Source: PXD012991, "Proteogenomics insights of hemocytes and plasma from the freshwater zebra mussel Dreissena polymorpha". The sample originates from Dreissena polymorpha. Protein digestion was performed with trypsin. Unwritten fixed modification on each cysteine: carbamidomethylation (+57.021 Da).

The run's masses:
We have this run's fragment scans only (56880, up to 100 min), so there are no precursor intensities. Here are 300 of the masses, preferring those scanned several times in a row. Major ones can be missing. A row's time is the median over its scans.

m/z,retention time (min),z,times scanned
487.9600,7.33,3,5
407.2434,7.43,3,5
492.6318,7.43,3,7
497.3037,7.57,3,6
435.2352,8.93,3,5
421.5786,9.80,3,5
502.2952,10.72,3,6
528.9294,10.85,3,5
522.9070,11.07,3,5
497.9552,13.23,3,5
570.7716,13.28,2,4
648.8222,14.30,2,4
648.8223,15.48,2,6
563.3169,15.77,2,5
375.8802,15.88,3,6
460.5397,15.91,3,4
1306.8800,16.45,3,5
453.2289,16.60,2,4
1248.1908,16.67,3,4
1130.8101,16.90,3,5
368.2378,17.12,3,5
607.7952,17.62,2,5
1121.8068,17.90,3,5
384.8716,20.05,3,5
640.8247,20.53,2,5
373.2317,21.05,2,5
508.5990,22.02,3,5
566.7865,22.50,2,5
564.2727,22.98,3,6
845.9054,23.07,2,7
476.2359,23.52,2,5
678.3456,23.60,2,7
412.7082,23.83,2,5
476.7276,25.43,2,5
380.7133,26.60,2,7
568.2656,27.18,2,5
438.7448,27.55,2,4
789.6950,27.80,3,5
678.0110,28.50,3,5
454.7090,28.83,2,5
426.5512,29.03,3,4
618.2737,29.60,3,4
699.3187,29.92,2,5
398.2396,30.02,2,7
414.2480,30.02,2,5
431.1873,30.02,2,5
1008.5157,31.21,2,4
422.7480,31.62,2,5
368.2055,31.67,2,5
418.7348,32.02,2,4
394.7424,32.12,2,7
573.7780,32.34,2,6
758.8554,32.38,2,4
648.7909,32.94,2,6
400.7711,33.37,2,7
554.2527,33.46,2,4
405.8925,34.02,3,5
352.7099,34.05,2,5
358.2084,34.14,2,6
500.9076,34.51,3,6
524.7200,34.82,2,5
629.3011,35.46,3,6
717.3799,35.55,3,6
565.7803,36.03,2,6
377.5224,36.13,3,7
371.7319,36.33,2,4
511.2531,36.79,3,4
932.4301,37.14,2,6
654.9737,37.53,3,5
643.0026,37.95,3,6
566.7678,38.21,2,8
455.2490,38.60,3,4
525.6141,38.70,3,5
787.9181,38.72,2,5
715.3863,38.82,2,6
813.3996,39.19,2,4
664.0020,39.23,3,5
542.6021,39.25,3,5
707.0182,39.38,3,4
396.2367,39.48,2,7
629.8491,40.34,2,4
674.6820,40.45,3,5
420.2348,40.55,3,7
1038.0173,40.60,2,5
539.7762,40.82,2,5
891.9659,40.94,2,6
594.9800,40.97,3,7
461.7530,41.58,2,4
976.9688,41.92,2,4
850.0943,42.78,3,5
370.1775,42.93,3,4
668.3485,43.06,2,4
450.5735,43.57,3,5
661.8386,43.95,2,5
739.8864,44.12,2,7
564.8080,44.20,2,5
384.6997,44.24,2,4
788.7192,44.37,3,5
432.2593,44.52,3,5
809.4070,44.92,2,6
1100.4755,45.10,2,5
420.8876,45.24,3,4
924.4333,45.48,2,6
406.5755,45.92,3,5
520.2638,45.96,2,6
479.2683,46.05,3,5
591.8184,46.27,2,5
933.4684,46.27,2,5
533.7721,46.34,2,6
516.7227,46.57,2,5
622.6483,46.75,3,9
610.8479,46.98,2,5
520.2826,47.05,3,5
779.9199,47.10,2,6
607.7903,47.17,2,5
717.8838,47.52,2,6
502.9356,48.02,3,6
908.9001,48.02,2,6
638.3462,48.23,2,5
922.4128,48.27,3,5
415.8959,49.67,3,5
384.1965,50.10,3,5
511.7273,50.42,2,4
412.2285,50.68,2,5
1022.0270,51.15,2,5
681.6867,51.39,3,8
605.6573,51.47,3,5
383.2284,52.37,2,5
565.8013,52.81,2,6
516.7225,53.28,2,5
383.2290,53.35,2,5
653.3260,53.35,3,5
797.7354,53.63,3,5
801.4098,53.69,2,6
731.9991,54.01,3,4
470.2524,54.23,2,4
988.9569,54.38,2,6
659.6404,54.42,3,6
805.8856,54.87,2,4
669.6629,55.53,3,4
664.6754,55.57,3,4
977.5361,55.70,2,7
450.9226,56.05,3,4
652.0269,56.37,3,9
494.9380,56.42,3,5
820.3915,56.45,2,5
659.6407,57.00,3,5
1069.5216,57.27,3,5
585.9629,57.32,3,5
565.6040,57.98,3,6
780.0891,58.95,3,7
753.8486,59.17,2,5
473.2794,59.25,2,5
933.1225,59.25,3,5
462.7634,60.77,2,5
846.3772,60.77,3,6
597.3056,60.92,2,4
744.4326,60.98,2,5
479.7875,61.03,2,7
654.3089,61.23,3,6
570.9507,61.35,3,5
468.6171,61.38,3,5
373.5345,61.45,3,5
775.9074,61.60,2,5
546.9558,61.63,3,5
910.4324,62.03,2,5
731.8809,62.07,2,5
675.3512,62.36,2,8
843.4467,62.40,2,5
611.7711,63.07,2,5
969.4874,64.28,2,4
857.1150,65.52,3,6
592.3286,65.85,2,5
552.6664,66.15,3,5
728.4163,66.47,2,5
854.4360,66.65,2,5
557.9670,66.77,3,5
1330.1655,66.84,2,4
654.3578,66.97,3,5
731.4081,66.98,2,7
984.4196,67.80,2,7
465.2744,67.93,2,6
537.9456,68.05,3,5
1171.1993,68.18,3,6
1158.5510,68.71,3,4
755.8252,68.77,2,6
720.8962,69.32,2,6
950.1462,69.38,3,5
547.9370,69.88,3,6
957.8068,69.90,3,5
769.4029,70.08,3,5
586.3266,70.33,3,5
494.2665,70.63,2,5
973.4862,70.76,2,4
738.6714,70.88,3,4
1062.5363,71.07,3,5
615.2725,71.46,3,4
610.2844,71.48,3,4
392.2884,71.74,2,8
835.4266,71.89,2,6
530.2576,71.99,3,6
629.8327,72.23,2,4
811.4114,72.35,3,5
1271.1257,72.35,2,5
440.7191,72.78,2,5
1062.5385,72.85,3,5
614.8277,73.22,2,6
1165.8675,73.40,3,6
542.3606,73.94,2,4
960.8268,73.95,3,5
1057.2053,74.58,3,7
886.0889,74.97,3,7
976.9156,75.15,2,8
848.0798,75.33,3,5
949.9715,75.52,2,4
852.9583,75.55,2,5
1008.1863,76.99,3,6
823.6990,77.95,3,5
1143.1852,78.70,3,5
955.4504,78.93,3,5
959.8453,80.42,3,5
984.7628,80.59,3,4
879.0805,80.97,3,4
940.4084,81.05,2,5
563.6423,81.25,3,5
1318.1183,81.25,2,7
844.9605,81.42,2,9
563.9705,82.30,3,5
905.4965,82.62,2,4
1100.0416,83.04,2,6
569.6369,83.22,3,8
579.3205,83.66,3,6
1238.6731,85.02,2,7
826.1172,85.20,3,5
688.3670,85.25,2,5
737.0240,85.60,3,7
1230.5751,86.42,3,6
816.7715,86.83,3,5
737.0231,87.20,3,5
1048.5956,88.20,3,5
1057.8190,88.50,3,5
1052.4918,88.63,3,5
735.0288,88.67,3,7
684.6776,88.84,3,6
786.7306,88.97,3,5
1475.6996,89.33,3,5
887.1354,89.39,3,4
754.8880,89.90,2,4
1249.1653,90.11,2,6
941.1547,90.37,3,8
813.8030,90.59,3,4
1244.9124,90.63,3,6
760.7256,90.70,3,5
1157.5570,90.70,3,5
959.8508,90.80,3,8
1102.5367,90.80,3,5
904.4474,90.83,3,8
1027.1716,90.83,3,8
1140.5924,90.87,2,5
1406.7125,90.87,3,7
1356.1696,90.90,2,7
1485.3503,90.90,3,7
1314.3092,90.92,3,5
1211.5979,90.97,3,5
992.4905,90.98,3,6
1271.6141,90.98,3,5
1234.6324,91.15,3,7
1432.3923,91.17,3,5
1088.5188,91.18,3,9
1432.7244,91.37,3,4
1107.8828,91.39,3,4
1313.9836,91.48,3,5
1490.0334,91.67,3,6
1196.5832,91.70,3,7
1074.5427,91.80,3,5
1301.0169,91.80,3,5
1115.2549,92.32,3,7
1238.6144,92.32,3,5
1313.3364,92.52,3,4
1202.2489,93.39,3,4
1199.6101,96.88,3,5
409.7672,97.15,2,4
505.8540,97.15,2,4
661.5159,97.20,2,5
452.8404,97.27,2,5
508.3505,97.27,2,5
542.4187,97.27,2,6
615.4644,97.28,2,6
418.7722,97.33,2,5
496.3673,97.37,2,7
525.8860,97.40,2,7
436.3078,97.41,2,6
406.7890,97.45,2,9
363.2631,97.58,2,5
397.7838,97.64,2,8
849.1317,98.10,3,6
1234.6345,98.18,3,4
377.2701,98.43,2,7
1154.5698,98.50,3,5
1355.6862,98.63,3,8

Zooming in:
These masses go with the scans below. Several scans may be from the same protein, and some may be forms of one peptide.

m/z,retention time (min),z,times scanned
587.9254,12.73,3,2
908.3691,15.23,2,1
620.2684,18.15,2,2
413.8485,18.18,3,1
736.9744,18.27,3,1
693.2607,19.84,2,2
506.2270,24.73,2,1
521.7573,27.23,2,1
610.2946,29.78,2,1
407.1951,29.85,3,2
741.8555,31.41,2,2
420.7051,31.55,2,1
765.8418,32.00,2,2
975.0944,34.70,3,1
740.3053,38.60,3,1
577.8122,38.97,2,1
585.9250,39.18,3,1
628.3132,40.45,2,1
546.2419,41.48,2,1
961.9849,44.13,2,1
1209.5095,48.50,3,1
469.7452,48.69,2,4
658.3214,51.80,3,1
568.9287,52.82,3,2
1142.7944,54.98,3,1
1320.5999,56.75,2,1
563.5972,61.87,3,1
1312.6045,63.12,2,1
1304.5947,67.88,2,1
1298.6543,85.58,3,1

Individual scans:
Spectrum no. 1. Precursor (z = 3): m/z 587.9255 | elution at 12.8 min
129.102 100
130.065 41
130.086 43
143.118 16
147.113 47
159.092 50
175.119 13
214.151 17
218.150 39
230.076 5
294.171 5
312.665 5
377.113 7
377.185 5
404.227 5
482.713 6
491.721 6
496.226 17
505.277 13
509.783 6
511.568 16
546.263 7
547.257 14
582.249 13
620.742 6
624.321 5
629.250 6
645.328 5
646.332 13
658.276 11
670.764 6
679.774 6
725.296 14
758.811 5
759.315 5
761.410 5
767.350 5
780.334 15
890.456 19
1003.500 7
What each peak is:
147.113  y1+ +K
218.150  y2+ +A
404.227  y3+ +W
505.277  y4+ +T
780.334  y6+ +CD
511.568  y12+++
230.076  b2+ +ND
725.296  b6+
491.721  b8++ +KE
629.250  b10++ +CD
679.774  b11++ +T
129.102  y1-H2O+
130.086  y1-NH3+
482.713  b8-H2O++
620.742  b10-NH3++
670.764  b11-H2O++
582.249  p-NH3+++
377.113  internal-CDT
496.226  internal-DHRS
159.092  imm W
Sequence: NDHRSDKECDTWAK (99%)
Protein: Metalloendopeptidase (DPMN_132826, A0A9D4FVU7)

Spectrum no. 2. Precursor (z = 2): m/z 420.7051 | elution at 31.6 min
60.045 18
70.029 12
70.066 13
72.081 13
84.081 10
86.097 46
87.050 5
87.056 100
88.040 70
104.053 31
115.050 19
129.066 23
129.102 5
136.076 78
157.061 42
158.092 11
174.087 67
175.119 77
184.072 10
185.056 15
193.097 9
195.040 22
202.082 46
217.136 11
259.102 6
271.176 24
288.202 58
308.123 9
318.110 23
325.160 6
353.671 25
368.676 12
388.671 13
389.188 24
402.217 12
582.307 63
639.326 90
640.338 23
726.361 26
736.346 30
What each peak is:
175.119  y1+ +R
288.202  y2+ +L
582.307  y4+ +YM
639.326  y5+ +G
726.361  y6+ +S
202.082  b2+ +NS
259.102  b3+ +G
158.092  y1-NH3+
271.176  y2-NH3+
402.217  y3-NH3+
184.072  b2-H2O+
185.056  b2-NH3+
87.056  a1+
174.087  a2+
308.123  internal-SGY
60.045  imm S
86.097  imm L/I
104.053  imm M
136.076  imm Y
Sequence: NSGYMLR (98%)
Protein: Metalloendopeptidase (DPMN_132826, A0A9D4FVU7)

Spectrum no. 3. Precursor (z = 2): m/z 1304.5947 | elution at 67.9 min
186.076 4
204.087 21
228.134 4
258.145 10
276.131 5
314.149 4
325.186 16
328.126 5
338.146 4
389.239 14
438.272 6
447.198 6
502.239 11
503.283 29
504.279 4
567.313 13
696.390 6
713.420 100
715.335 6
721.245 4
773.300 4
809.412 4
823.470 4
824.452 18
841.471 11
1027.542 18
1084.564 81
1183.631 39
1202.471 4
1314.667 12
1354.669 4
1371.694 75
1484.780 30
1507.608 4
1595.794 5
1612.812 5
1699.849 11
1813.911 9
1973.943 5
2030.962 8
What each peak is:
389.239  y3+ +LEK
503.283  y4+ +N
713.420  y6+ +PL
841.471  y7+ +Q
1027.542  y9+ +GE
1084.564  y10+ +G
1183.631  y11+ +V
1314.667  y12+ +M
1371.694  y13+ +G
1484.780  y14+ +L
1699.849  y16+ +SQ
1813.911  y17+ +N
1973.943  y18+ +C
2030.962  y19+ +G
276.131  b2+ +FQ
447.198  b4+ +NG
258.145  y2-H2O+
696.390  y6-NH3+
823.470  y7-H2O+
824.452  y7-NH3+
1354.669  y13-NH3+
1595.794  y15-NH3+
1507.608  b14-NH3+
228.134  internal-LN
325.186  internal-PLN
438.272  internal-PLNL
567.313  internal-PLNLE
Sequence: FQNGMGCNSQLGMVGGEQPLNLEK (90%)
Protein: Metalloendopeptidase (DPMN_132826, A0A9D4FVU7)

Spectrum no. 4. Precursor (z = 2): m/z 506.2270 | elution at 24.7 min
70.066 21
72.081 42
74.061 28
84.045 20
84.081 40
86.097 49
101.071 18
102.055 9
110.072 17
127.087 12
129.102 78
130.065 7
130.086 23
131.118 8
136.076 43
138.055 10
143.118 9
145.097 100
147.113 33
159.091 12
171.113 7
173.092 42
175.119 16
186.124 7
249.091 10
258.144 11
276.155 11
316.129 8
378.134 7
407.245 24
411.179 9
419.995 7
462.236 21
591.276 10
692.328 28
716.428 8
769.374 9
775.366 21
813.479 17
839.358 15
What each peak is:
147.113  y1+ +K
276.155  y2+ +E
462.236  y3+ +W
591.276  y4+ +E
692.328  y5+ +T
839.358  y6+ +M[Oxidation]
173.092  b2+ +TA
129.102  y1-H2O+
130.086  y1-NH3+
258.144  y2-H2O+
775.366  y6-CH4SO+
411.179  y6-H2O++
74.061  a1+
145.097  a2+
378.134  internal-M[Oxidation]TE
84.045  imm E-H2O
84.081  imm K-NH3
102.055  imm E
159.091  imm W
Sequence: TAM[Oxidation]TEWEK (99%)
Protein: Metalloendopeptidase (DPMN_132826, A0A9D4FVU7)

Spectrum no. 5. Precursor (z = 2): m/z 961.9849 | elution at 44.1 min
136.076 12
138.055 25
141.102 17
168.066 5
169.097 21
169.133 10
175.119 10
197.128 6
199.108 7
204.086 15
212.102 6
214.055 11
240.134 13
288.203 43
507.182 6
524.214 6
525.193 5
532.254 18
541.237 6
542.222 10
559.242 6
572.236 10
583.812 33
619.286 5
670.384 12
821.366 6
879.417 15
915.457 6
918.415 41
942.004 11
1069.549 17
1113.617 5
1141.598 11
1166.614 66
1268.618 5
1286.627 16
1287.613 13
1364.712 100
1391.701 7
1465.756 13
What each peak is:
175.119  y1+ +R
288.203  y2+ +L
670.384  y6+
1069.549  y10+
1166.614  y11+ +P
583.812  y11++
1364.712  y13+ +PT
1465.756  y14+ +T
559.242  b6+
541.237  b6-H2O+
542.222  b6-NH3+
141.102  internal-PA-CO
169.097  internal-PA
199.108  internal-TP
Sequence: GTGNQTPTPPSQSPAVDLR (90%)
Protein: Dynactin subunit 1 (DPMN_098470, A0A9D4LD31)

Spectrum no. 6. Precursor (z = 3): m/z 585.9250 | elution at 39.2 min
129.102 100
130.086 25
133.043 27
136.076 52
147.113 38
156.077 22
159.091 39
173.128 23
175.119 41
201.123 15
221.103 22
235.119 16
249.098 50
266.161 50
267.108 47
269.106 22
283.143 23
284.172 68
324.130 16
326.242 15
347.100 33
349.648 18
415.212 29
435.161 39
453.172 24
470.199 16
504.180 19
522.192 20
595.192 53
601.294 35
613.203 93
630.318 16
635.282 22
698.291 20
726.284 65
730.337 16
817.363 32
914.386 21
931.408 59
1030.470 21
What each peak is:
147.113  y1+ +K
284.172  y2+ +H
415.212  y3+ +M
601.294  y4+ +W
730.337  y5+ +E
817.363  y6+ +S
931.408  y7+ +N
1030.470  y8+ +V
267.108  b2+ +EH
324.130  b3+ +G
453.172  b4+ +E
613.203  b5+ +C
726.284  b6+ +I
470.199  b8++ +VN
129.102  y1-H2O+
130.086  y1-NH3+
266.161  y2-H2O+
914.386  y7-NH3+
249.098  b2-H2O+
435.161  b4-H2O+
595.192  b5-H2O+
698.291  a6+
269.106  internal-MH
347.100  internal-GEC
133.043  imm C(cam)
159.091  imm W
Sequence: EHGECIVNSEWMHK (99%)
Protein: Metalloendopeptidase (DPMN_132826, A0A9D4FVU7)

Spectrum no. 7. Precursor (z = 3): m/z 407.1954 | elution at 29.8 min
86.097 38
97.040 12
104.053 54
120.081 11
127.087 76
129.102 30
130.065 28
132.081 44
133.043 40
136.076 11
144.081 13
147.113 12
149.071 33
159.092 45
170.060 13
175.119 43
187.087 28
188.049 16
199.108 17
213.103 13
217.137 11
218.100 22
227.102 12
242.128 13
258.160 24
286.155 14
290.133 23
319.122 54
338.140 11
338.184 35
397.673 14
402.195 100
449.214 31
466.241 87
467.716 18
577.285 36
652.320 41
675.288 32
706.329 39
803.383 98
What each peak is:
147.113  y1+ +K
577.285  y4+ +NCR
706.329  y5+ +E
803.383  y6+ +P
402.195  y6++
467.716  y7++ +M
286.155  b2+ +VW
129.102  y1-H2O+
258.160  a2+
104.053  imm M
133.043  imm C(cam)
159.092  imm W
Sequence: VWMPENCRK (98%)
Protein: Metalloendopeptidase (DPMN_132826, A0A9D4FVU7)

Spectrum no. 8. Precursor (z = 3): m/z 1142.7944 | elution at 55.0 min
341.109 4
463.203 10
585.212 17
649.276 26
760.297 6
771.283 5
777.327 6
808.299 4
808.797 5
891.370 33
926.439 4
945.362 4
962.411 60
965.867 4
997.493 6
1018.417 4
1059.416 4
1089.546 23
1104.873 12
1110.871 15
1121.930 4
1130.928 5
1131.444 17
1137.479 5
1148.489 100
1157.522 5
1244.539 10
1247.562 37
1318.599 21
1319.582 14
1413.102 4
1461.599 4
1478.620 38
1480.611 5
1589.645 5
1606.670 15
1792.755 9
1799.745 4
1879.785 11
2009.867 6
What each peak is:
463.203  y3+ +CQR
649.276  y5+ +GE
777.327  y6+ +Q
891.370  y7+ +N
962.411  y8+ +A
1148.489  y9+ +W
1247.562  y10+ +V
1318.599  y11+ +A
1478.620  y12+ +C
1606.670  y13+ +Q
1792.755  y14+ +W
1879.785  y15+ +S
760.297  y6-NH3+
1131.444  y9-NH3+
1461.599  y12-NH3+
1589.645  y13-NH3+
341.109  b3-H2O+
585.212  b5-NH3+
771.283  b7-NH3+
808.299  b14-H2O++
808.797  b14-NH3++
965.867  b16-NH3++
1130.928  b19-NH3++
Sequence: QDDKDGECFNAHESWQCAVWANQGECQR as its M+1 isotope (50%); alternatively QDDKDGECFN[Deamidated]AHESWQCAVWANQGECQR (35%)
Protein: Metalloendopeptidase (DPMN_132826, A0A9D4FVU7)

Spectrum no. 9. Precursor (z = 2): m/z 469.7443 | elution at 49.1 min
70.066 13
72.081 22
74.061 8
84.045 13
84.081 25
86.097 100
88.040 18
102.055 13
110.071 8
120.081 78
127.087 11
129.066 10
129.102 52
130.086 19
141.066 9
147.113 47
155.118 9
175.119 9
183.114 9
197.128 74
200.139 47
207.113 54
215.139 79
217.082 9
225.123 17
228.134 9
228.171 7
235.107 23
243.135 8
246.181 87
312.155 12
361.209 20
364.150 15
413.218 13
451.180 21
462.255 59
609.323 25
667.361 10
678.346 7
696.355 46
What each peak is:
147.113  y1+ +K
246.181  y2+ +V
361.209  y3+ +D
462.255  y4+ +T
609.323  y5+ +F
696.355  y6+ +S
243.135  b2+ +EL
129.102  y1-H2O+
130.086  y1-NH3+
228.171  y2-H2O+
678.346  y6-H2O+
225.123  b2-H2O+
312.155  b3-H2O+
102.055  a1+
215.139  a2+
207.113  internal-SF-CO
217.082  internal-TD
235.107  internal-SF
364.150  internal-FTD
451.180  internal-SFTD
72.081  imm V
74.061  imm T
84.045  imm E-H2O
84.081  imm K-NH3
86.097  imm L/I
88.040  imm D
120.081  imm F
Sequence: ELSFTDVK (98%)
Protein: Metalloendopeptidase (DPMN_132826, A0A9D4FVU7)

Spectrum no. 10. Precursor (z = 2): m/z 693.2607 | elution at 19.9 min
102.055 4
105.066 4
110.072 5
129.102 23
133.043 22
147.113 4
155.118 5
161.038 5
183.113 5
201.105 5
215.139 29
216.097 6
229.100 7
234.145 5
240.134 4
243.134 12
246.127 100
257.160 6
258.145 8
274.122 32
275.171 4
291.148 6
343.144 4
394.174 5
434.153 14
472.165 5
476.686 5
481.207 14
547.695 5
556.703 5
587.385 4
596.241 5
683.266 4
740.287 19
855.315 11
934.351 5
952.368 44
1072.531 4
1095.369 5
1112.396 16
What each peak is:
147.113  y1+ +K
234.145  y2+ +S
394.174  y3+ +C
481.207  y4+ +S
683.266  y6+ +SD
740.287  y7+ +G
855.315  y8+ +D
952.368  y9+ +P
476.686  y9++
1112.396  y10+ +C
556.703  y10++
274.122  b2+ +CI
434.153  b3+ +C
129.102  y1-H2O+
934.351  y9-H2O+
1095.369  y10-NH3+
547.695  y10-H2O++
133.043  a1+
246.127  a2+
472.165  internal-PDGSD
Sequence: CICPDGSDSCSK (99%)
Protein: Metalloendopeptidase (DPMN_132826, A0A9D4FVU7)

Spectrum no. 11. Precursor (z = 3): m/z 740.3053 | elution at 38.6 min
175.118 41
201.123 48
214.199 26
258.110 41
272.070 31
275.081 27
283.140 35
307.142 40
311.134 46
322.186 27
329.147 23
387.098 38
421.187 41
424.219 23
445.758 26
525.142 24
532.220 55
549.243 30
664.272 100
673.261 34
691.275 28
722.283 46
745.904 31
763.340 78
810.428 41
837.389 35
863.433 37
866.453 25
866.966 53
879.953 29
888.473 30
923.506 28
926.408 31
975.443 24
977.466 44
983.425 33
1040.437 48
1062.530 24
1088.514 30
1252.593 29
What each peak is:
307.142  y2+ +CK
421.187  y3+ +N
549.243  y4+ +Q
664.272  y5+ +D
763.340  y6+ +V
926.408  y7+ +Y
983.425  y8+ +G
1040.437  y9+ +G
691.275  b6+
532.220  y4-NH3+
272.070  b2-NH3+
387.098  b3-NH3+
673.261  b6-H2O+
Sequence: QCDSSIVCNNGGYVDQNCK as its M+1 isotope (90%); alternatively QCDSSIVCNN[Deamidated]GGYVDQNCK (5%)
Protein: Metalloendopeptidase (DPMN_132826, A0A9D4FVU7)

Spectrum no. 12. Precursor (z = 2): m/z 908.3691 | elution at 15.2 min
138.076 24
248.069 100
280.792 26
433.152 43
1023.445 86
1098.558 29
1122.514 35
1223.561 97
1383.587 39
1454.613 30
What each peak is:
1023.445  y8+
1122.514  y9+ +V
1223.561  y10+ +T
1383.587  y11+ +C
248.069  b2+ +SC
433.152  b4+ +NA
Sequence: SCNACTVETNECKDK (90%)
Protein: Metalloendopeptidase (DPMN_132826, A0A9D4FVU7)

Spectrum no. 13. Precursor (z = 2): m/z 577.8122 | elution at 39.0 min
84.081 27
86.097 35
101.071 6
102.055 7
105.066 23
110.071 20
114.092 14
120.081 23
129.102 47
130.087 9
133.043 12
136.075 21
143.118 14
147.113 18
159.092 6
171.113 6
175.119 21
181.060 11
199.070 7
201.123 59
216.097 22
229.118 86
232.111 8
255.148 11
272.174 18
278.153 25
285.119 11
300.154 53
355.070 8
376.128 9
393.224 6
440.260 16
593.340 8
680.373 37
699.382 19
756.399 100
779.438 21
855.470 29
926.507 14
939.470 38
What each peak is:
175.119  y1+ +R
272.174  y2+ +P
440.260  y4+ +PA
699.382  y7+ +GTT
756.399  y8+ +G
855.470  y9+ +V
926.507  y10+ +A
229.118  b2+ +DL
300.154  b3+ +A
255.148  y2-NH3+
201.123  a2+
143.118  internal-AV-CO
171.113  internal-AV
86.097  imm L/I
Sequence: DLAVGGTTPAPR (99%)
Protein: Dynactin subunit 1 (DPMN_098470, A0A9D4LD31)
Probable co-eluting peptide: SQCVSTVAFR, charge 2, m/z 577.79; its peaks: b2+ 216.097, b3+ 376.128, y3+ 393.224, y5+ 593.340, y6+ 680.373, y7+ 779.438, y8+ 939.470

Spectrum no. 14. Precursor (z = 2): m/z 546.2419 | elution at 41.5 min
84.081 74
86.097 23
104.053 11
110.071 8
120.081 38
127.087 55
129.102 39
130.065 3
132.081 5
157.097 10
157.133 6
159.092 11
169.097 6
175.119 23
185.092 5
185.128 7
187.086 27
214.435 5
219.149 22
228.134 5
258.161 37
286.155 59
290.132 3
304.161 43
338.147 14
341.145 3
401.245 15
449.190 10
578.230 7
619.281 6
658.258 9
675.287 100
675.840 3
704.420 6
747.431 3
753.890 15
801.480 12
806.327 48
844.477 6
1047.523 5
Relative to scan 7, the neutral mass is about 128.10 Da lighter. The peaks in common include that scan's b2+. Shifted by that mass, divided by the ion's charge: scan 7's y4+ to 449.190 (y3+ here), y5+ to 578.230 (y4+ here), y6+ to 675.287 (y5+ here), y6++ to 338.147 (y5++ here).
What each peak is:
175.119  y1+ +R
449.190  y3+ +NC
578.230  y4+ +E
675.287  y5+ +P
338.147  y5++
806.327  y6+ +M
286.155  b2+ +VW
658.258  y5-NH3+
258.161  a2+
341.145  internal-PEN
104.053  imm M
159.092  imm W
Sequence: VWMPENCR (99%)
Protein: Metalloendopeptidase (DPMN_132826, A0A9D4FVU7)

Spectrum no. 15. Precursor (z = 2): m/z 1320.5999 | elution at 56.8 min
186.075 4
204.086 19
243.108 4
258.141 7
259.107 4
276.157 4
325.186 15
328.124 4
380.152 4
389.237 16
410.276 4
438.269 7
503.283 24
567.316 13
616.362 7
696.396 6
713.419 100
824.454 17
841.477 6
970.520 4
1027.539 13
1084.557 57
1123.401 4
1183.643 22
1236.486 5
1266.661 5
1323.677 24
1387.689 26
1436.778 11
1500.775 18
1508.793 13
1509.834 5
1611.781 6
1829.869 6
Against scan 3, the neutral mass is about 32.01 Da heavier. Shared peaks include that scan's y3+, y4+, y6+, y7+, y9+, y10+ and y11+.
What each peak is:
276.157  y2+ +EK
389.237  y3+ +L
503.283  y4+ +N
616.362  y5+ +L
713.419  y6+ +P
841.477  y7+ +Q
970.520  y8+ +E
1027.539  y9+ +G
1084.557  y10+ +G
1183.643  y11+ +V
1387.689  y13+ +GM[Oxidation]
1500.775  y14+ +L
258.141  y2-H2O+
696.396  y6-NH3+
824.454  y7-NH3+
1266.661  y12-CH4SO+
1436.778  y14-CH4SO+
1611.781  y15-NH3+
259.107  b2-NH3+
1123.401  b10-NH3+
1236.486  b11-NH3+
243.108  internal-QN
325.186  internal-PLN
438.269  internal-PLNL
567.316  internal-PLNLE
Sequence: FQNGM[Oxidation]GCNSQLGM[Oxidation]VGGEQPLNLEK (99%)
Protein: Metalloendopeptidase (DPMN_132826, A0A9D4FVU7)

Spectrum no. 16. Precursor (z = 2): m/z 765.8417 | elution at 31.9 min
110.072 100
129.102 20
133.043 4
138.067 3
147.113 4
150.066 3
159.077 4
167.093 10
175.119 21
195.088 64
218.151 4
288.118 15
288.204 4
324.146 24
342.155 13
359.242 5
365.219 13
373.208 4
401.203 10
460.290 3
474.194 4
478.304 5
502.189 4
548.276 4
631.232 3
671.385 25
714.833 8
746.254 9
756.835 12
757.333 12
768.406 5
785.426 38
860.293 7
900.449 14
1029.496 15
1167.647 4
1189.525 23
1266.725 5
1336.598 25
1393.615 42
What each peak is:
175.119  y1+ +R
288.204  y2+ +L
359.242  y3+ +A
460.290  y4+ +T
671.385  y6+ +PN
785.426  y7+ +N
900.449  y8+ +D
1029.496  y9+ +E
1189.525  y10+ +C
1336.598  y11+ +F
1393.615  y12+ +G
195.088  b2+ +HG
342.155  b3+ +F
502.189  b4+ +C
631.232  b5+ +E
746.254  b6+ +D
860.293  b7+ +N
768.406  y7-NH3+
324.146  b3-H2O+
167.093  a2+
474.194  a4+
756.835  p-H2O++
757.333  p-NH3++
110.072  imm H
133.043  imm C(cam)
Sequence: HGFCEDNPNTALR (99%)
Protein: Metalloendopeptidase (DPMN_132826, A0A9D4FVU7)

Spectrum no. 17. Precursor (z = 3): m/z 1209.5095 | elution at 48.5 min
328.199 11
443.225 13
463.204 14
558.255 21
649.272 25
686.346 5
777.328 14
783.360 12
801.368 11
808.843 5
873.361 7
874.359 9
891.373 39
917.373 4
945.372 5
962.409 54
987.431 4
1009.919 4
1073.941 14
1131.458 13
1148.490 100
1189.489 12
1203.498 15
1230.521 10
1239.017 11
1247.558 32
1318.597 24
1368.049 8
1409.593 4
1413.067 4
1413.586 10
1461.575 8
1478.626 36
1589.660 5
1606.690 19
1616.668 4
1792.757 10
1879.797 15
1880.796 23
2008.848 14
What each peak is:
463.204  y3+ +CQR
649.272  y5+ +GE
777.328  y6+ +Q
891.373  y7+ +N
962.409  y8+ +A
1148.490  y9+ +W
1247.558  y10+ +V
1318.597  y11+ +A
1478.626  y12+ +C
1606.690  y13+ +Q
1792.757  y14+ +W
1879.797  y15+ +S
2008.848  y16+ +E
328.199  b3+ +AKQ
443.225  b4+ +D
558.255  b5+ +D
686.346  b6+ +K
801.368  b7+ +D
987.431  b9+ +GE
1616.668  b14+
808.843  b14++
873.361  b15++ +E
1009.919  b17++ +SW
1073.941  b18++ +Q
1189.489  b20++ +CA
1239.017  b21++ +V
874.359  y7-NH3+
945.372  y8-NH3+
1131.458  y9-NH3+
1230.521  y10-NH3+
1589.660  y13-NH3+
783.360  b7-H2O+
1880.796  y15+ isotope
Sequence: AKQDDKDGECFNAHESWQCAVWANQGECQR as its M+2 isotope (99%)
Protein: Metalloendopeptidase (DPMN_132826, A0A9D4FVU7)

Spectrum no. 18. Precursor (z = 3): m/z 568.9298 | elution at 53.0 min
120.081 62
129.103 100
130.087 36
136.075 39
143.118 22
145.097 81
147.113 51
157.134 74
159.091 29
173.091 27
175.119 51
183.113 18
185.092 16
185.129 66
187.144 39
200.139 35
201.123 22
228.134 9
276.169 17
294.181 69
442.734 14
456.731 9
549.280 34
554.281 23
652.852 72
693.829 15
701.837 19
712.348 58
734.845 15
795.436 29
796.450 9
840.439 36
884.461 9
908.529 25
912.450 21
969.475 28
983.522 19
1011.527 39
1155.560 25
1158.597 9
Compared with scan 4, this peptide measures about 693.33 Da heavier. Shared peaks include that scan's b2+. Moved by the same mass: scan 4's y1+ to 840.439 (y6+ here), y2+ to 969.475 (y7+ here), y3+ to 1155.560 (y8+ here).
What each peak is:
175.119  y1+ +R
549.280  y4+ +TCL
712.348  y5+ +Y
840.439  y6+ +K
969.475  y7+ +E
1155.560  y8+ +W
173.091  b2+ +TA
145.097  a2+
136.075  imm Y
159.091  imm W
Sequence: TAM[Oxidation]TEWEKYTCLR (99%)
Protein: Metalloendopeptidase (DPMN_132826, A0A9D4FVU7)

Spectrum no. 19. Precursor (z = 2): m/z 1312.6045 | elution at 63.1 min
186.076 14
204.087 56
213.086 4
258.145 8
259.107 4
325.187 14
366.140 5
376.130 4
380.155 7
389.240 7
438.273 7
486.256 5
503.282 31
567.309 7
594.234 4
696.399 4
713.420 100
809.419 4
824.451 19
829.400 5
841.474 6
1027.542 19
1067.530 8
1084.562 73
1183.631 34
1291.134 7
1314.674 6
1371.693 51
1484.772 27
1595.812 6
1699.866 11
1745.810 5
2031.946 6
Relative to scan 15, this peptide measures about 15.99 Da lighter. Recurring here: scan 15's y3+, y4+, y6+, y7+, y9+, y10+ and y11+. Moved by the same mass: that scan's y13+ to 1371.693, y14+ to 1484.772.
What each peak is:
389.240  y3+ +LEK
503.282  y4+ +N
713.420  y6+ +PL
841.474  y7+ +Q
1027.542  y9+ +GE
1084.562  y10+ +G
1183.631  y11+ +V
1314.674  y12+ +M
1371.693  y13+ +G
1484.772  y14+ +L
1699.866  y16+ +SQ
594.234  b5+
258.145  y2-H2O+
486.256  y4-NH3+
696.399  y6-NH3+
824.451  y7-NH3+
1067.530  y10-NH3+
1595.812  y15-NH3+
259.107  b2-NH3+
325.187  internal-PLN
376.130  internal-NGM[Oxidation]G
438.273  internal-PLNL
567.309  internal-PLNLE
Sequence: FQNGM[Oxidation]GCNSQLGMVGGEQPLNLEK (99%)
Protein: Metalloendopeptidase (DPMN_132826, A0A9D4FVU7)

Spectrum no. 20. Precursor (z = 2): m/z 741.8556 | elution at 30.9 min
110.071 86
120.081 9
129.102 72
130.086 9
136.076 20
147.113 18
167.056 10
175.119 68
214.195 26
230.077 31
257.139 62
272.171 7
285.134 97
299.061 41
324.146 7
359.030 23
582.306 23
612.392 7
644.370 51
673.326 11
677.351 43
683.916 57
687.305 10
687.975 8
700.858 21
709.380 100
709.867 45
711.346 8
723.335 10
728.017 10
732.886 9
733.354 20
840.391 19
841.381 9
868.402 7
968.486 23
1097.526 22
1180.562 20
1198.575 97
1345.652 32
What each peak is:
175.119  y1+ +R
582.306  y4+ +YMI
711.346  y5+ +E
840.391  y6+ +E
968.486  y7+ +K
1097.526  y8+ +E
1198.575  y9+ +T
1345.652  y10+ +F
673.326  y10++
285.134  b2+ +HF
1180.562  y9-H2O+
257.139  a2+
110.071  imm H
120.081  imm F
136.076  imm Y
Sequence: HFTEKEEYMIR (99%)
Protein: Metalloendopeptidase (DPMN_132826, A0A9D4FVU7)

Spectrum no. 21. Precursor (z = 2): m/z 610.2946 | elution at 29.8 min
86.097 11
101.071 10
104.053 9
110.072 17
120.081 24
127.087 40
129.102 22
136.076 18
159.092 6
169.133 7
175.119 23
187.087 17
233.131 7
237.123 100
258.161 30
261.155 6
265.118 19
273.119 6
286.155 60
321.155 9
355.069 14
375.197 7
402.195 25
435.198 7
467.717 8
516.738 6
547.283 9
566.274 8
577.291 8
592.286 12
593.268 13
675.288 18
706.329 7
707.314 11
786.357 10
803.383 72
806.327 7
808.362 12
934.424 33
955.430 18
Same neutral mass as scan 7, at another charge and at about the same time. Recurring here: that scan's b2+, y4+, y5+, y6+, y6++ and y7++.
What each peak is:
577.291  y4+
706.329  y5+ +E
803.383  y6+ +P
402.195  y6++
934.424  y7+ +M
467.717  y7++
286.155  b2+ +VW
129.102  y1-H2O+
786.357  y6-NH3+
258.161  a2+
104.053  imm M
159.092  imm W
Sequence: VWMPENCRK (90%)
Protein: Metalloendopeptidase (DPMN_132826, A0A9D4FVU7)

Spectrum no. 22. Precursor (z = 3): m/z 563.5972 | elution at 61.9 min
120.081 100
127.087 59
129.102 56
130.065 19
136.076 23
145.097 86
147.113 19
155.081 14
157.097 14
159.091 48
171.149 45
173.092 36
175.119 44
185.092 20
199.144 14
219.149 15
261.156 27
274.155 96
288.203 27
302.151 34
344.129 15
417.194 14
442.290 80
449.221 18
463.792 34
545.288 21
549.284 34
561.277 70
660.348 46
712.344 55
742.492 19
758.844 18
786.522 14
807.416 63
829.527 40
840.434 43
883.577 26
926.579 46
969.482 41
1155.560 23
Compared with scan 18, the neutral mass is about 16.00 Da lighter. The peaks in common include that scan's b2+, y1+, y4+, y5+, y6+, y7+ and y8+.
What each peak is:
175.119  y1+ +R
288.203  y2+ +L
549.284  y4+ +TC
712.344  y5+ +Y
840.434  y6+ +K
969.482  y7+ +E
1155.560  y8+ +W
758.844  y11++ +MTE
173.092  b2+ +TA
155.081  b2-H2O+
145.097  a2+
136.076  imm Y
159.091  imm W
Sequence: TAMTEWEKYTCLR (99%)
Protein: Metalloendopeptidase (DPMN_132826, A0A9D4FVU7)

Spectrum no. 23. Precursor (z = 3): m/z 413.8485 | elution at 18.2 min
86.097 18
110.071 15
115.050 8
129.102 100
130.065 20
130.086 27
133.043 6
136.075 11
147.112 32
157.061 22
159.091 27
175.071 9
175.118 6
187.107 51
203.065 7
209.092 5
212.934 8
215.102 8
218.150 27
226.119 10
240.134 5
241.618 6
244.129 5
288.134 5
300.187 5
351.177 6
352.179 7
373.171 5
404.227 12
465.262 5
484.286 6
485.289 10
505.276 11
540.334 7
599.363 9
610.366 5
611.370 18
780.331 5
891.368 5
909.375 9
Relative to scan 1, this peptide measures about 522.23 Da lighter. Recurring here: that scan's y1+, y2+, y3+, y4+ and y6+. Shifted by that mass: scan 1's b6+ to 203.065 (b2+ here).
What each peak is:
147.112  y1+ +K
218.150  y2+ +A
404.227  y3+ +W
505.276  y4+ +T
780.331  y6+ +CD
909.375  y7+ +E
203.065  b2+ +SD
129.102  y1-H2O+
130.086  y1-NH3+
891.368  y7-H2O+
175.071  a2+
373.171  internal-DKE
133.043  imm C(cam)
159.091  imm W
Sequence: SDKECDTWAK (99%)
Protein: Metalloendopeptidase (DPMN_132826, A0A9D4FVU7)

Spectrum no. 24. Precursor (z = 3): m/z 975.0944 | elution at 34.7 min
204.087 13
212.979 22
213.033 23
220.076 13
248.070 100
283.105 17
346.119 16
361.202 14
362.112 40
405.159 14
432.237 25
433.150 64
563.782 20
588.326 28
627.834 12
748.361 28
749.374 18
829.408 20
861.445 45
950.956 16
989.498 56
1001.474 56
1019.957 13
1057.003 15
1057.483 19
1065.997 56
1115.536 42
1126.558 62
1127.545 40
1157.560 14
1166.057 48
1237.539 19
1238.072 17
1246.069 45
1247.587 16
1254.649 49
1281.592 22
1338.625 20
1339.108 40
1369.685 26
What each peak is:
432.237  y3+ +WAR
588.326  y5+ +GV
748.361  y6+ +C
861.445  y7+ +L
989.498  y8+ +Q
1126.558  y9+ +H
563.782  y9++
1254.649  y10+ +K
627.834  y10++
1369.685  y11+ +D
829.408  y13++ +CK
950.956  y15++ +NE
1001.474  y16++ +T
1065.997  y17++ +E
1115.536  y18++ +V
1166.057  y19++ +T
1246.069  y20++ +C
1281.592  y21++ +A
1338.625  y22++ +N
248.070  b2+ +SC
362.112  b3+ +N
433.150  b4+ +A
1057.003  y17-H2O++
1057.483  y17-NH3++
1157.560  y19-NH3++
1237.539  b21-H2O++
220.076  a2+
405.159  a4+
346.119  internal-CNA
Sequence: SCNACTVETNECKDKHQLCGVWAR (99%)
Protein: Metalloendopeptidase (DPMN_132826, A0A9D4FVU7)

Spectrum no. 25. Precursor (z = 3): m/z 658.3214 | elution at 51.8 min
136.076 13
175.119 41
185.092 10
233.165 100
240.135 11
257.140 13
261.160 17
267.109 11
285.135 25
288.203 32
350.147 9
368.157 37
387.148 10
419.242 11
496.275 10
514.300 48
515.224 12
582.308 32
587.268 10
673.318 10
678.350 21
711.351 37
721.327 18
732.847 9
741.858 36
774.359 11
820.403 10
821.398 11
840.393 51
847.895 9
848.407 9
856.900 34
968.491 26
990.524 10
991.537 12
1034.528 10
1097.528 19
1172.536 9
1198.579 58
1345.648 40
Against scan 20, this peptide measures about 490.25 Da heavier. Recurring here: scan 20's y1+, y4+, y5+, y6+, y7+, y8+, y9+ and y10+.
What each peak is:
175.119  y1+ +R
288.203  y2+ +I
419.242  y3+ +M
582.308  y4+ +Y
711.351  y5+ +E
840.393  y6+ +E
968.491  y7+ +K
1097.528  y8+ +E
1198.579  y9+ +T
1345.648  y10+ +F
741.858  y11++ +H
856.900  y13++ +TE
261.160  b2+ +FI
732.847  y11-H2O++
847.895  y13-H2O++
233.165  a2+
257.140  internal-HF-CO
267.109  internal-EH
285.135  internal-HF
350.147  internal-TEH-H2O
368.157  internal-TEH
515.224  internal-TEHF
136.076  imm Y
Sequence: FITEHFTEKEEYMIR (99%)
Protein: Metalloendopeptidase (DPMN_132826, A0A9D4FVU7)

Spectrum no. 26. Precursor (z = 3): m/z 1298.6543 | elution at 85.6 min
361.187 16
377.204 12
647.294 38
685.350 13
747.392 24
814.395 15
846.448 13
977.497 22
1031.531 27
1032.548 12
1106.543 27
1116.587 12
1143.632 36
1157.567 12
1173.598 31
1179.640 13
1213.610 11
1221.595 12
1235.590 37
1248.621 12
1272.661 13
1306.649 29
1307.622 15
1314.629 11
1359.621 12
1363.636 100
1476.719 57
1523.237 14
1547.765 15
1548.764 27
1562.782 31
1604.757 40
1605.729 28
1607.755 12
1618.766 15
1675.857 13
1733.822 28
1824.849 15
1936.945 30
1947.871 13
What each peak is:
377.204  y3+ +TEK
747.392  y6+ +EQL
846.448  y7+ +V
977.497  y8+ +M
1106.543  y9+ +E
1235.590  y10+ +E
1363.636  y12+ +GA
1476.719  y13+ +L
1547.765  y14+ +A
1733.822  y16+ +DA
1604.757  y28++
685.350  b7+
1562.782  b14+
1675.857  b15+ +L
1173.598  b21++
1157.567  y21-NH3++
1221.595  y22-H2O++
1548.764  y14+ isotope
Sequence: LSGEVAQLQEQHIELQEQVDAALGAEEMVEQLTEK as its M+1 isotope (85%)
Protein: Dynactin subunit 1 (DPMN_098470, A0A9D4LD31)

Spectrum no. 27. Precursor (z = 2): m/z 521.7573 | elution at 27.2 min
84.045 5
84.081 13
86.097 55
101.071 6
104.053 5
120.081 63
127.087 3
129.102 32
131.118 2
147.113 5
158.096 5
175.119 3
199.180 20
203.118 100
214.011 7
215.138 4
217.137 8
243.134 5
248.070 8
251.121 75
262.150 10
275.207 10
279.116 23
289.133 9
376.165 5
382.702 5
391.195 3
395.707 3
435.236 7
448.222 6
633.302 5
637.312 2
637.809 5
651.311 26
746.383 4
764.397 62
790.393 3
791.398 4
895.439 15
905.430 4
What each peak is:
147.113  y1+ +K
275.207  y2+ +K
435.236  y3+ +C
651.311  y5+ +ES
764.397  y6+ +L
382.702  y6++
895.439  y7+ +M
448.222  y7++
279.116  b2+ +FM
129.102  y1-H2O+
633.302  y5-H2O+
746.383  y6-H2O+
251.121  a2+
215.138  internal-LE-CO
243.134  internal-LE
248.070  internal-SC
289.133  internal-CK
376.165  internal-SCK
84.045  imm E-H2O
84.081  imm K-NH3
86.097  imm L/I
104.053  imm M
120.081  imm F
Sequence: FMLESCKK (99%)
Protein: Metalloendopeptidase (DPMN_132826, A0A9D4FVU7)

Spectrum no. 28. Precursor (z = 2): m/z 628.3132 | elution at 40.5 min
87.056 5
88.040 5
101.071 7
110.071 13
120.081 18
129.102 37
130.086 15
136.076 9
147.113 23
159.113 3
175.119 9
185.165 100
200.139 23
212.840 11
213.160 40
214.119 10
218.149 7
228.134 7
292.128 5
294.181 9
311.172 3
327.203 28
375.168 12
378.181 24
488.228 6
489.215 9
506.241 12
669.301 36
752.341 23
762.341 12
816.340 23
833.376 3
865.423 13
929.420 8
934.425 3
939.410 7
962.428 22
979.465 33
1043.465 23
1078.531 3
What each peak is:
147.113  y1+ +K
218.149  y2+ +A
378.181  y3+ +C
506.241  y4+ +Q
669.301  y5+ +Y
816.340  y6+ +M[Oxidation]
929.420  y7+ +L
1043.465  y8+ +N
213.160  b2+ +IV
327.203  b3+ +N
129.102  y1-H2O+
130.086  y1-NH3+
200.139  y2-H2O+
488.228  y4-H2O+
489.215  y4-NH3+
752.341  y6-CH4SO+
865.423  y7-CH4SO+
979.465  y8-CH4SO+
1078.531  y9-CH4SO+
185.165  a2+
214.119  internal-VN
228.134  internal-NL
292.128  internal-YQ
375.168  internal-NLM[Oxidation]
87.056  imm N
101.071  imm Q
136.076  imm Y
Sequence: IVNLM[Oxidation]YQCAK (99%)
Protein: Metalloendopeptidase (DPMN_132826, A0A9D4FVU7)

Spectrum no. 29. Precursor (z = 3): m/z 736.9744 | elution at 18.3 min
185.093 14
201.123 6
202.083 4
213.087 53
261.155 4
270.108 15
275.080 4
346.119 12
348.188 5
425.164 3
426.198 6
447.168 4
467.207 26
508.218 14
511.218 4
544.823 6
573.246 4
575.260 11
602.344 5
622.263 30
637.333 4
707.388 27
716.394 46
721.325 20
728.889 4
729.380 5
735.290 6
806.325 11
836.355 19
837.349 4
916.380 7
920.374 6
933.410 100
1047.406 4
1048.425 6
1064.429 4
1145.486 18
What each peak is:
261.155  y2+ +NK
348.188  y3+ +S
508.218  y4+ +C
622.263  y5+ +N
721.325  y6+ +V
836.355  y7+ +D
933.410  y8+ +P
467.207  y8++
1048.425  y9+ +D
1145.486  y10+ +P
573.246  y10++
575.260  b5+
735.290  b6+ +C
806.325  b7+ +A
920.374  b8+ +N
1064.429  b10+ +SG
916.380  y8-NH3+
1047.406  b10-NH3+
185.093  internal-PD-CO
202.083  internal-NS
213.087  internal-PD
270.108  internal-GPD
275.080  internal-CN
346.119  internal-CNA
425.164  internal-PDPD
426.198  internal-PDVN
447.168  internal-TCNA
Sequence: KTCNACANSGPDPDVNCSNK (99%)
Protein: Metalloendopeptidase (DPMN_132826, A0A9D4FVU7)

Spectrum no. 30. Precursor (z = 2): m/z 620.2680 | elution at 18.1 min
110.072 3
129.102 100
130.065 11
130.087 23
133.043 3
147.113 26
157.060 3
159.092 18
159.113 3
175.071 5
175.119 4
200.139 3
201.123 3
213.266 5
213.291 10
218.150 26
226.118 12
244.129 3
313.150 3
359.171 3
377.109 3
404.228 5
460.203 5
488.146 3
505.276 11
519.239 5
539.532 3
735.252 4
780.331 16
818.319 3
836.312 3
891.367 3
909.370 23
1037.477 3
Same neutral mass as scan 23, at another charge and at about the same time. Shared peaks include that scan's y1+, y2+, y3+, y4+, y6+ and y7+.
What each peak is:
147.113  y1+ +K
218.150  y2+ +A
404.228  y3+ +W
505.276  y4+ +T
780.331  y6+ +CD
909.370  y7+ +E
1037.477  y8+ +K
519.239  y8++
460.203  b4+
836.312  b7+ +CDT
129.102  y1-H2O+
130.087  y1-NH3+
200.139  y2-H2O+
201.123  y2-NH3+
891.367  y7-H2O+
313.150  b3-H2O+
175.071  a2+
244.129  internal-DK
359.171  internal-TWA
377.109  internal-CDT
133.043  imm C(cam)
159.092  imm W
Sequence: SDKECDTWAK (99%)
Protein: Metalloendopeptidase (DPMN_132826, A0A9D4FVU7)

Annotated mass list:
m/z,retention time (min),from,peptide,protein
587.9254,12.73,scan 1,NDHRSDKECDTWAK,Metalloendopeptidase (A0A9D4FVU7)
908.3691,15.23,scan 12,SCNACTVETNECKDK,Metalloendopeptidase (A0A9D4FVU7)
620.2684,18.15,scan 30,SDKECDTWAK,Metalloendopeptidase (A0A9D4FVU7)
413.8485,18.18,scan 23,SDKECDTWAK,Metalloendopeptidase (A0A9D4FVU7)
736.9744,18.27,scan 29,KTCNACANSGPDPDVNCSNK,Metalloendopeptidase (A0A9D4FVU7)
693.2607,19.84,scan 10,CICPDGSDSCSK,Metalloendopeptidase (A0A9D4FVU7)
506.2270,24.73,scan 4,TAM[Oxidation]TEWEK,Metalloendopeptidase (A0A9D4FVU7)
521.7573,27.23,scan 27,FMLESCKK,Metalloendopeptidase (A0A9D4FVU7)
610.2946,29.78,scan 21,VWMPENCRK,Metalloendopeptidase (A0A9D4FVU7)
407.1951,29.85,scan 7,VWMPENCRK,Metalloendopeptidase (A0A9D4FVU7)
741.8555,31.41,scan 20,HFTEKEEYMIR,Metalloendopeptidase (A0A9D4FVU7)
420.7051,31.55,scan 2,NSGYMLR,Metalloendopeptidase (A0A9D4FVU7)
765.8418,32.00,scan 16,HGFCEDNPNTALR,Metalloendopeptidase (A0A9D4FVU7)
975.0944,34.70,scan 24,SCNACTVETNECKDKHQLCGVWAR,Metalloendopeptidase (A0A9D4FVU7)
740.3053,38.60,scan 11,QCDSSIVCNNGGYVDQNCK as its M+1 isotope,Metalloendopeptidase (A0A9D4FVU7)
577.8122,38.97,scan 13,DLAVGGTTPAPR,Dynactin subunit 1 (A0A9D4LD31)
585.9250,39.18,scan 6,EHGECIVNSEWMHK,Metalloendopeptidase (A0A9D4FVU7)
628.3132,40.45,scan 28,IVNLM[Oxidation]YQCAK,Metalloendopeptidase (A0A9D4FVU7)
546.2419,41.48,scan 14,VWMPENCR,Metalloendopeptidase (A0A9D4FVU7)
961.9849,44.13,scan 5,GTGNQTPTPPSQSPAVDLR,Dynactin subunit 1 (A0A9D4LD31)
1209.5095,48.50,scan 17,AKQDDKDGECFNAHESWQCAVWANQGECQR as its M+2 isotope,Metalloendopeptidase (A0A9D4FVU7)
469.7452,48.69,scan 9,ELSFTDVK,Metalloendopeptidase (A0A9D4FVU7)
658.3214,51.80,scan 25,FITEHFTEKEEYMIR,Metalloendopeptidase (A0A9D4FVU7)
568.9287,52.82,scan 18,TAM[Oxidation]TEWEKYTCLR,Metalloendopeptidase (A0A9D4FVU7)
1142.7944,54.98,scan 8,QDDKDGECFNAHESWQCAVWANQGECQR as its M+1 isotope (uncertain),Metalloendopeptidase (A0A9D4FVU7)
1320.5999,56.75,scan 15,FQNGM[Oxidation]GCNSQLGM[Oxidation]VGGEQPLNLEK,Metalloendopeptidase (A0A9D4FVU7)
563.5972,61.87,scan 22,TAMTEWEKYTCLR,Metalloendopeptidase (A0A9D4FVU7)
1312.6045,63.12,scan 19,FQNGM[Oxidation]GCNSQLGMVGGEQPLNLEK,Metalloendopeptidase (A0A9D4FVU7)
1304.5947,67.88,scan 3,FQNGMGCNSQLGMVGGEQPLNLEK,Metalloendopeptidase (A0A9D4FVU7)
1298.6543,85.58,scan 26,LSGEVAQLQEQHIELQEQVDAALGAEEMVEQLTEK as its M+1 isotope,Dynactin subunit 1 (A0A9D4LD31)

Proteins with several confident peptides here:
- Scans 1, 2, 3, 4, 6, 7, 8, 9, 10, 11, 12, 14, 15, 16, 17, 18, 19, 20, 21, 22, 23, 24, 25, 27, 28, 29 and 30: 22 peptides of Metalloendopeptidase (DPMN_132826, A0A9D4FVU7). These scans cover residues 140-167, 181-204, 306-384, 388-395, 424-437, 441-460, 481-489, 625-638, 696-708, 713-736 and 743-749 of its 758 residues.
- Scans 5, 13 and 26: 3 peptides of Dynactin subunit 1 (DPMN_098470, A0A9D4LD31). These scans cover residues 161-172, 224-242 and 456-490 of its 852 residues.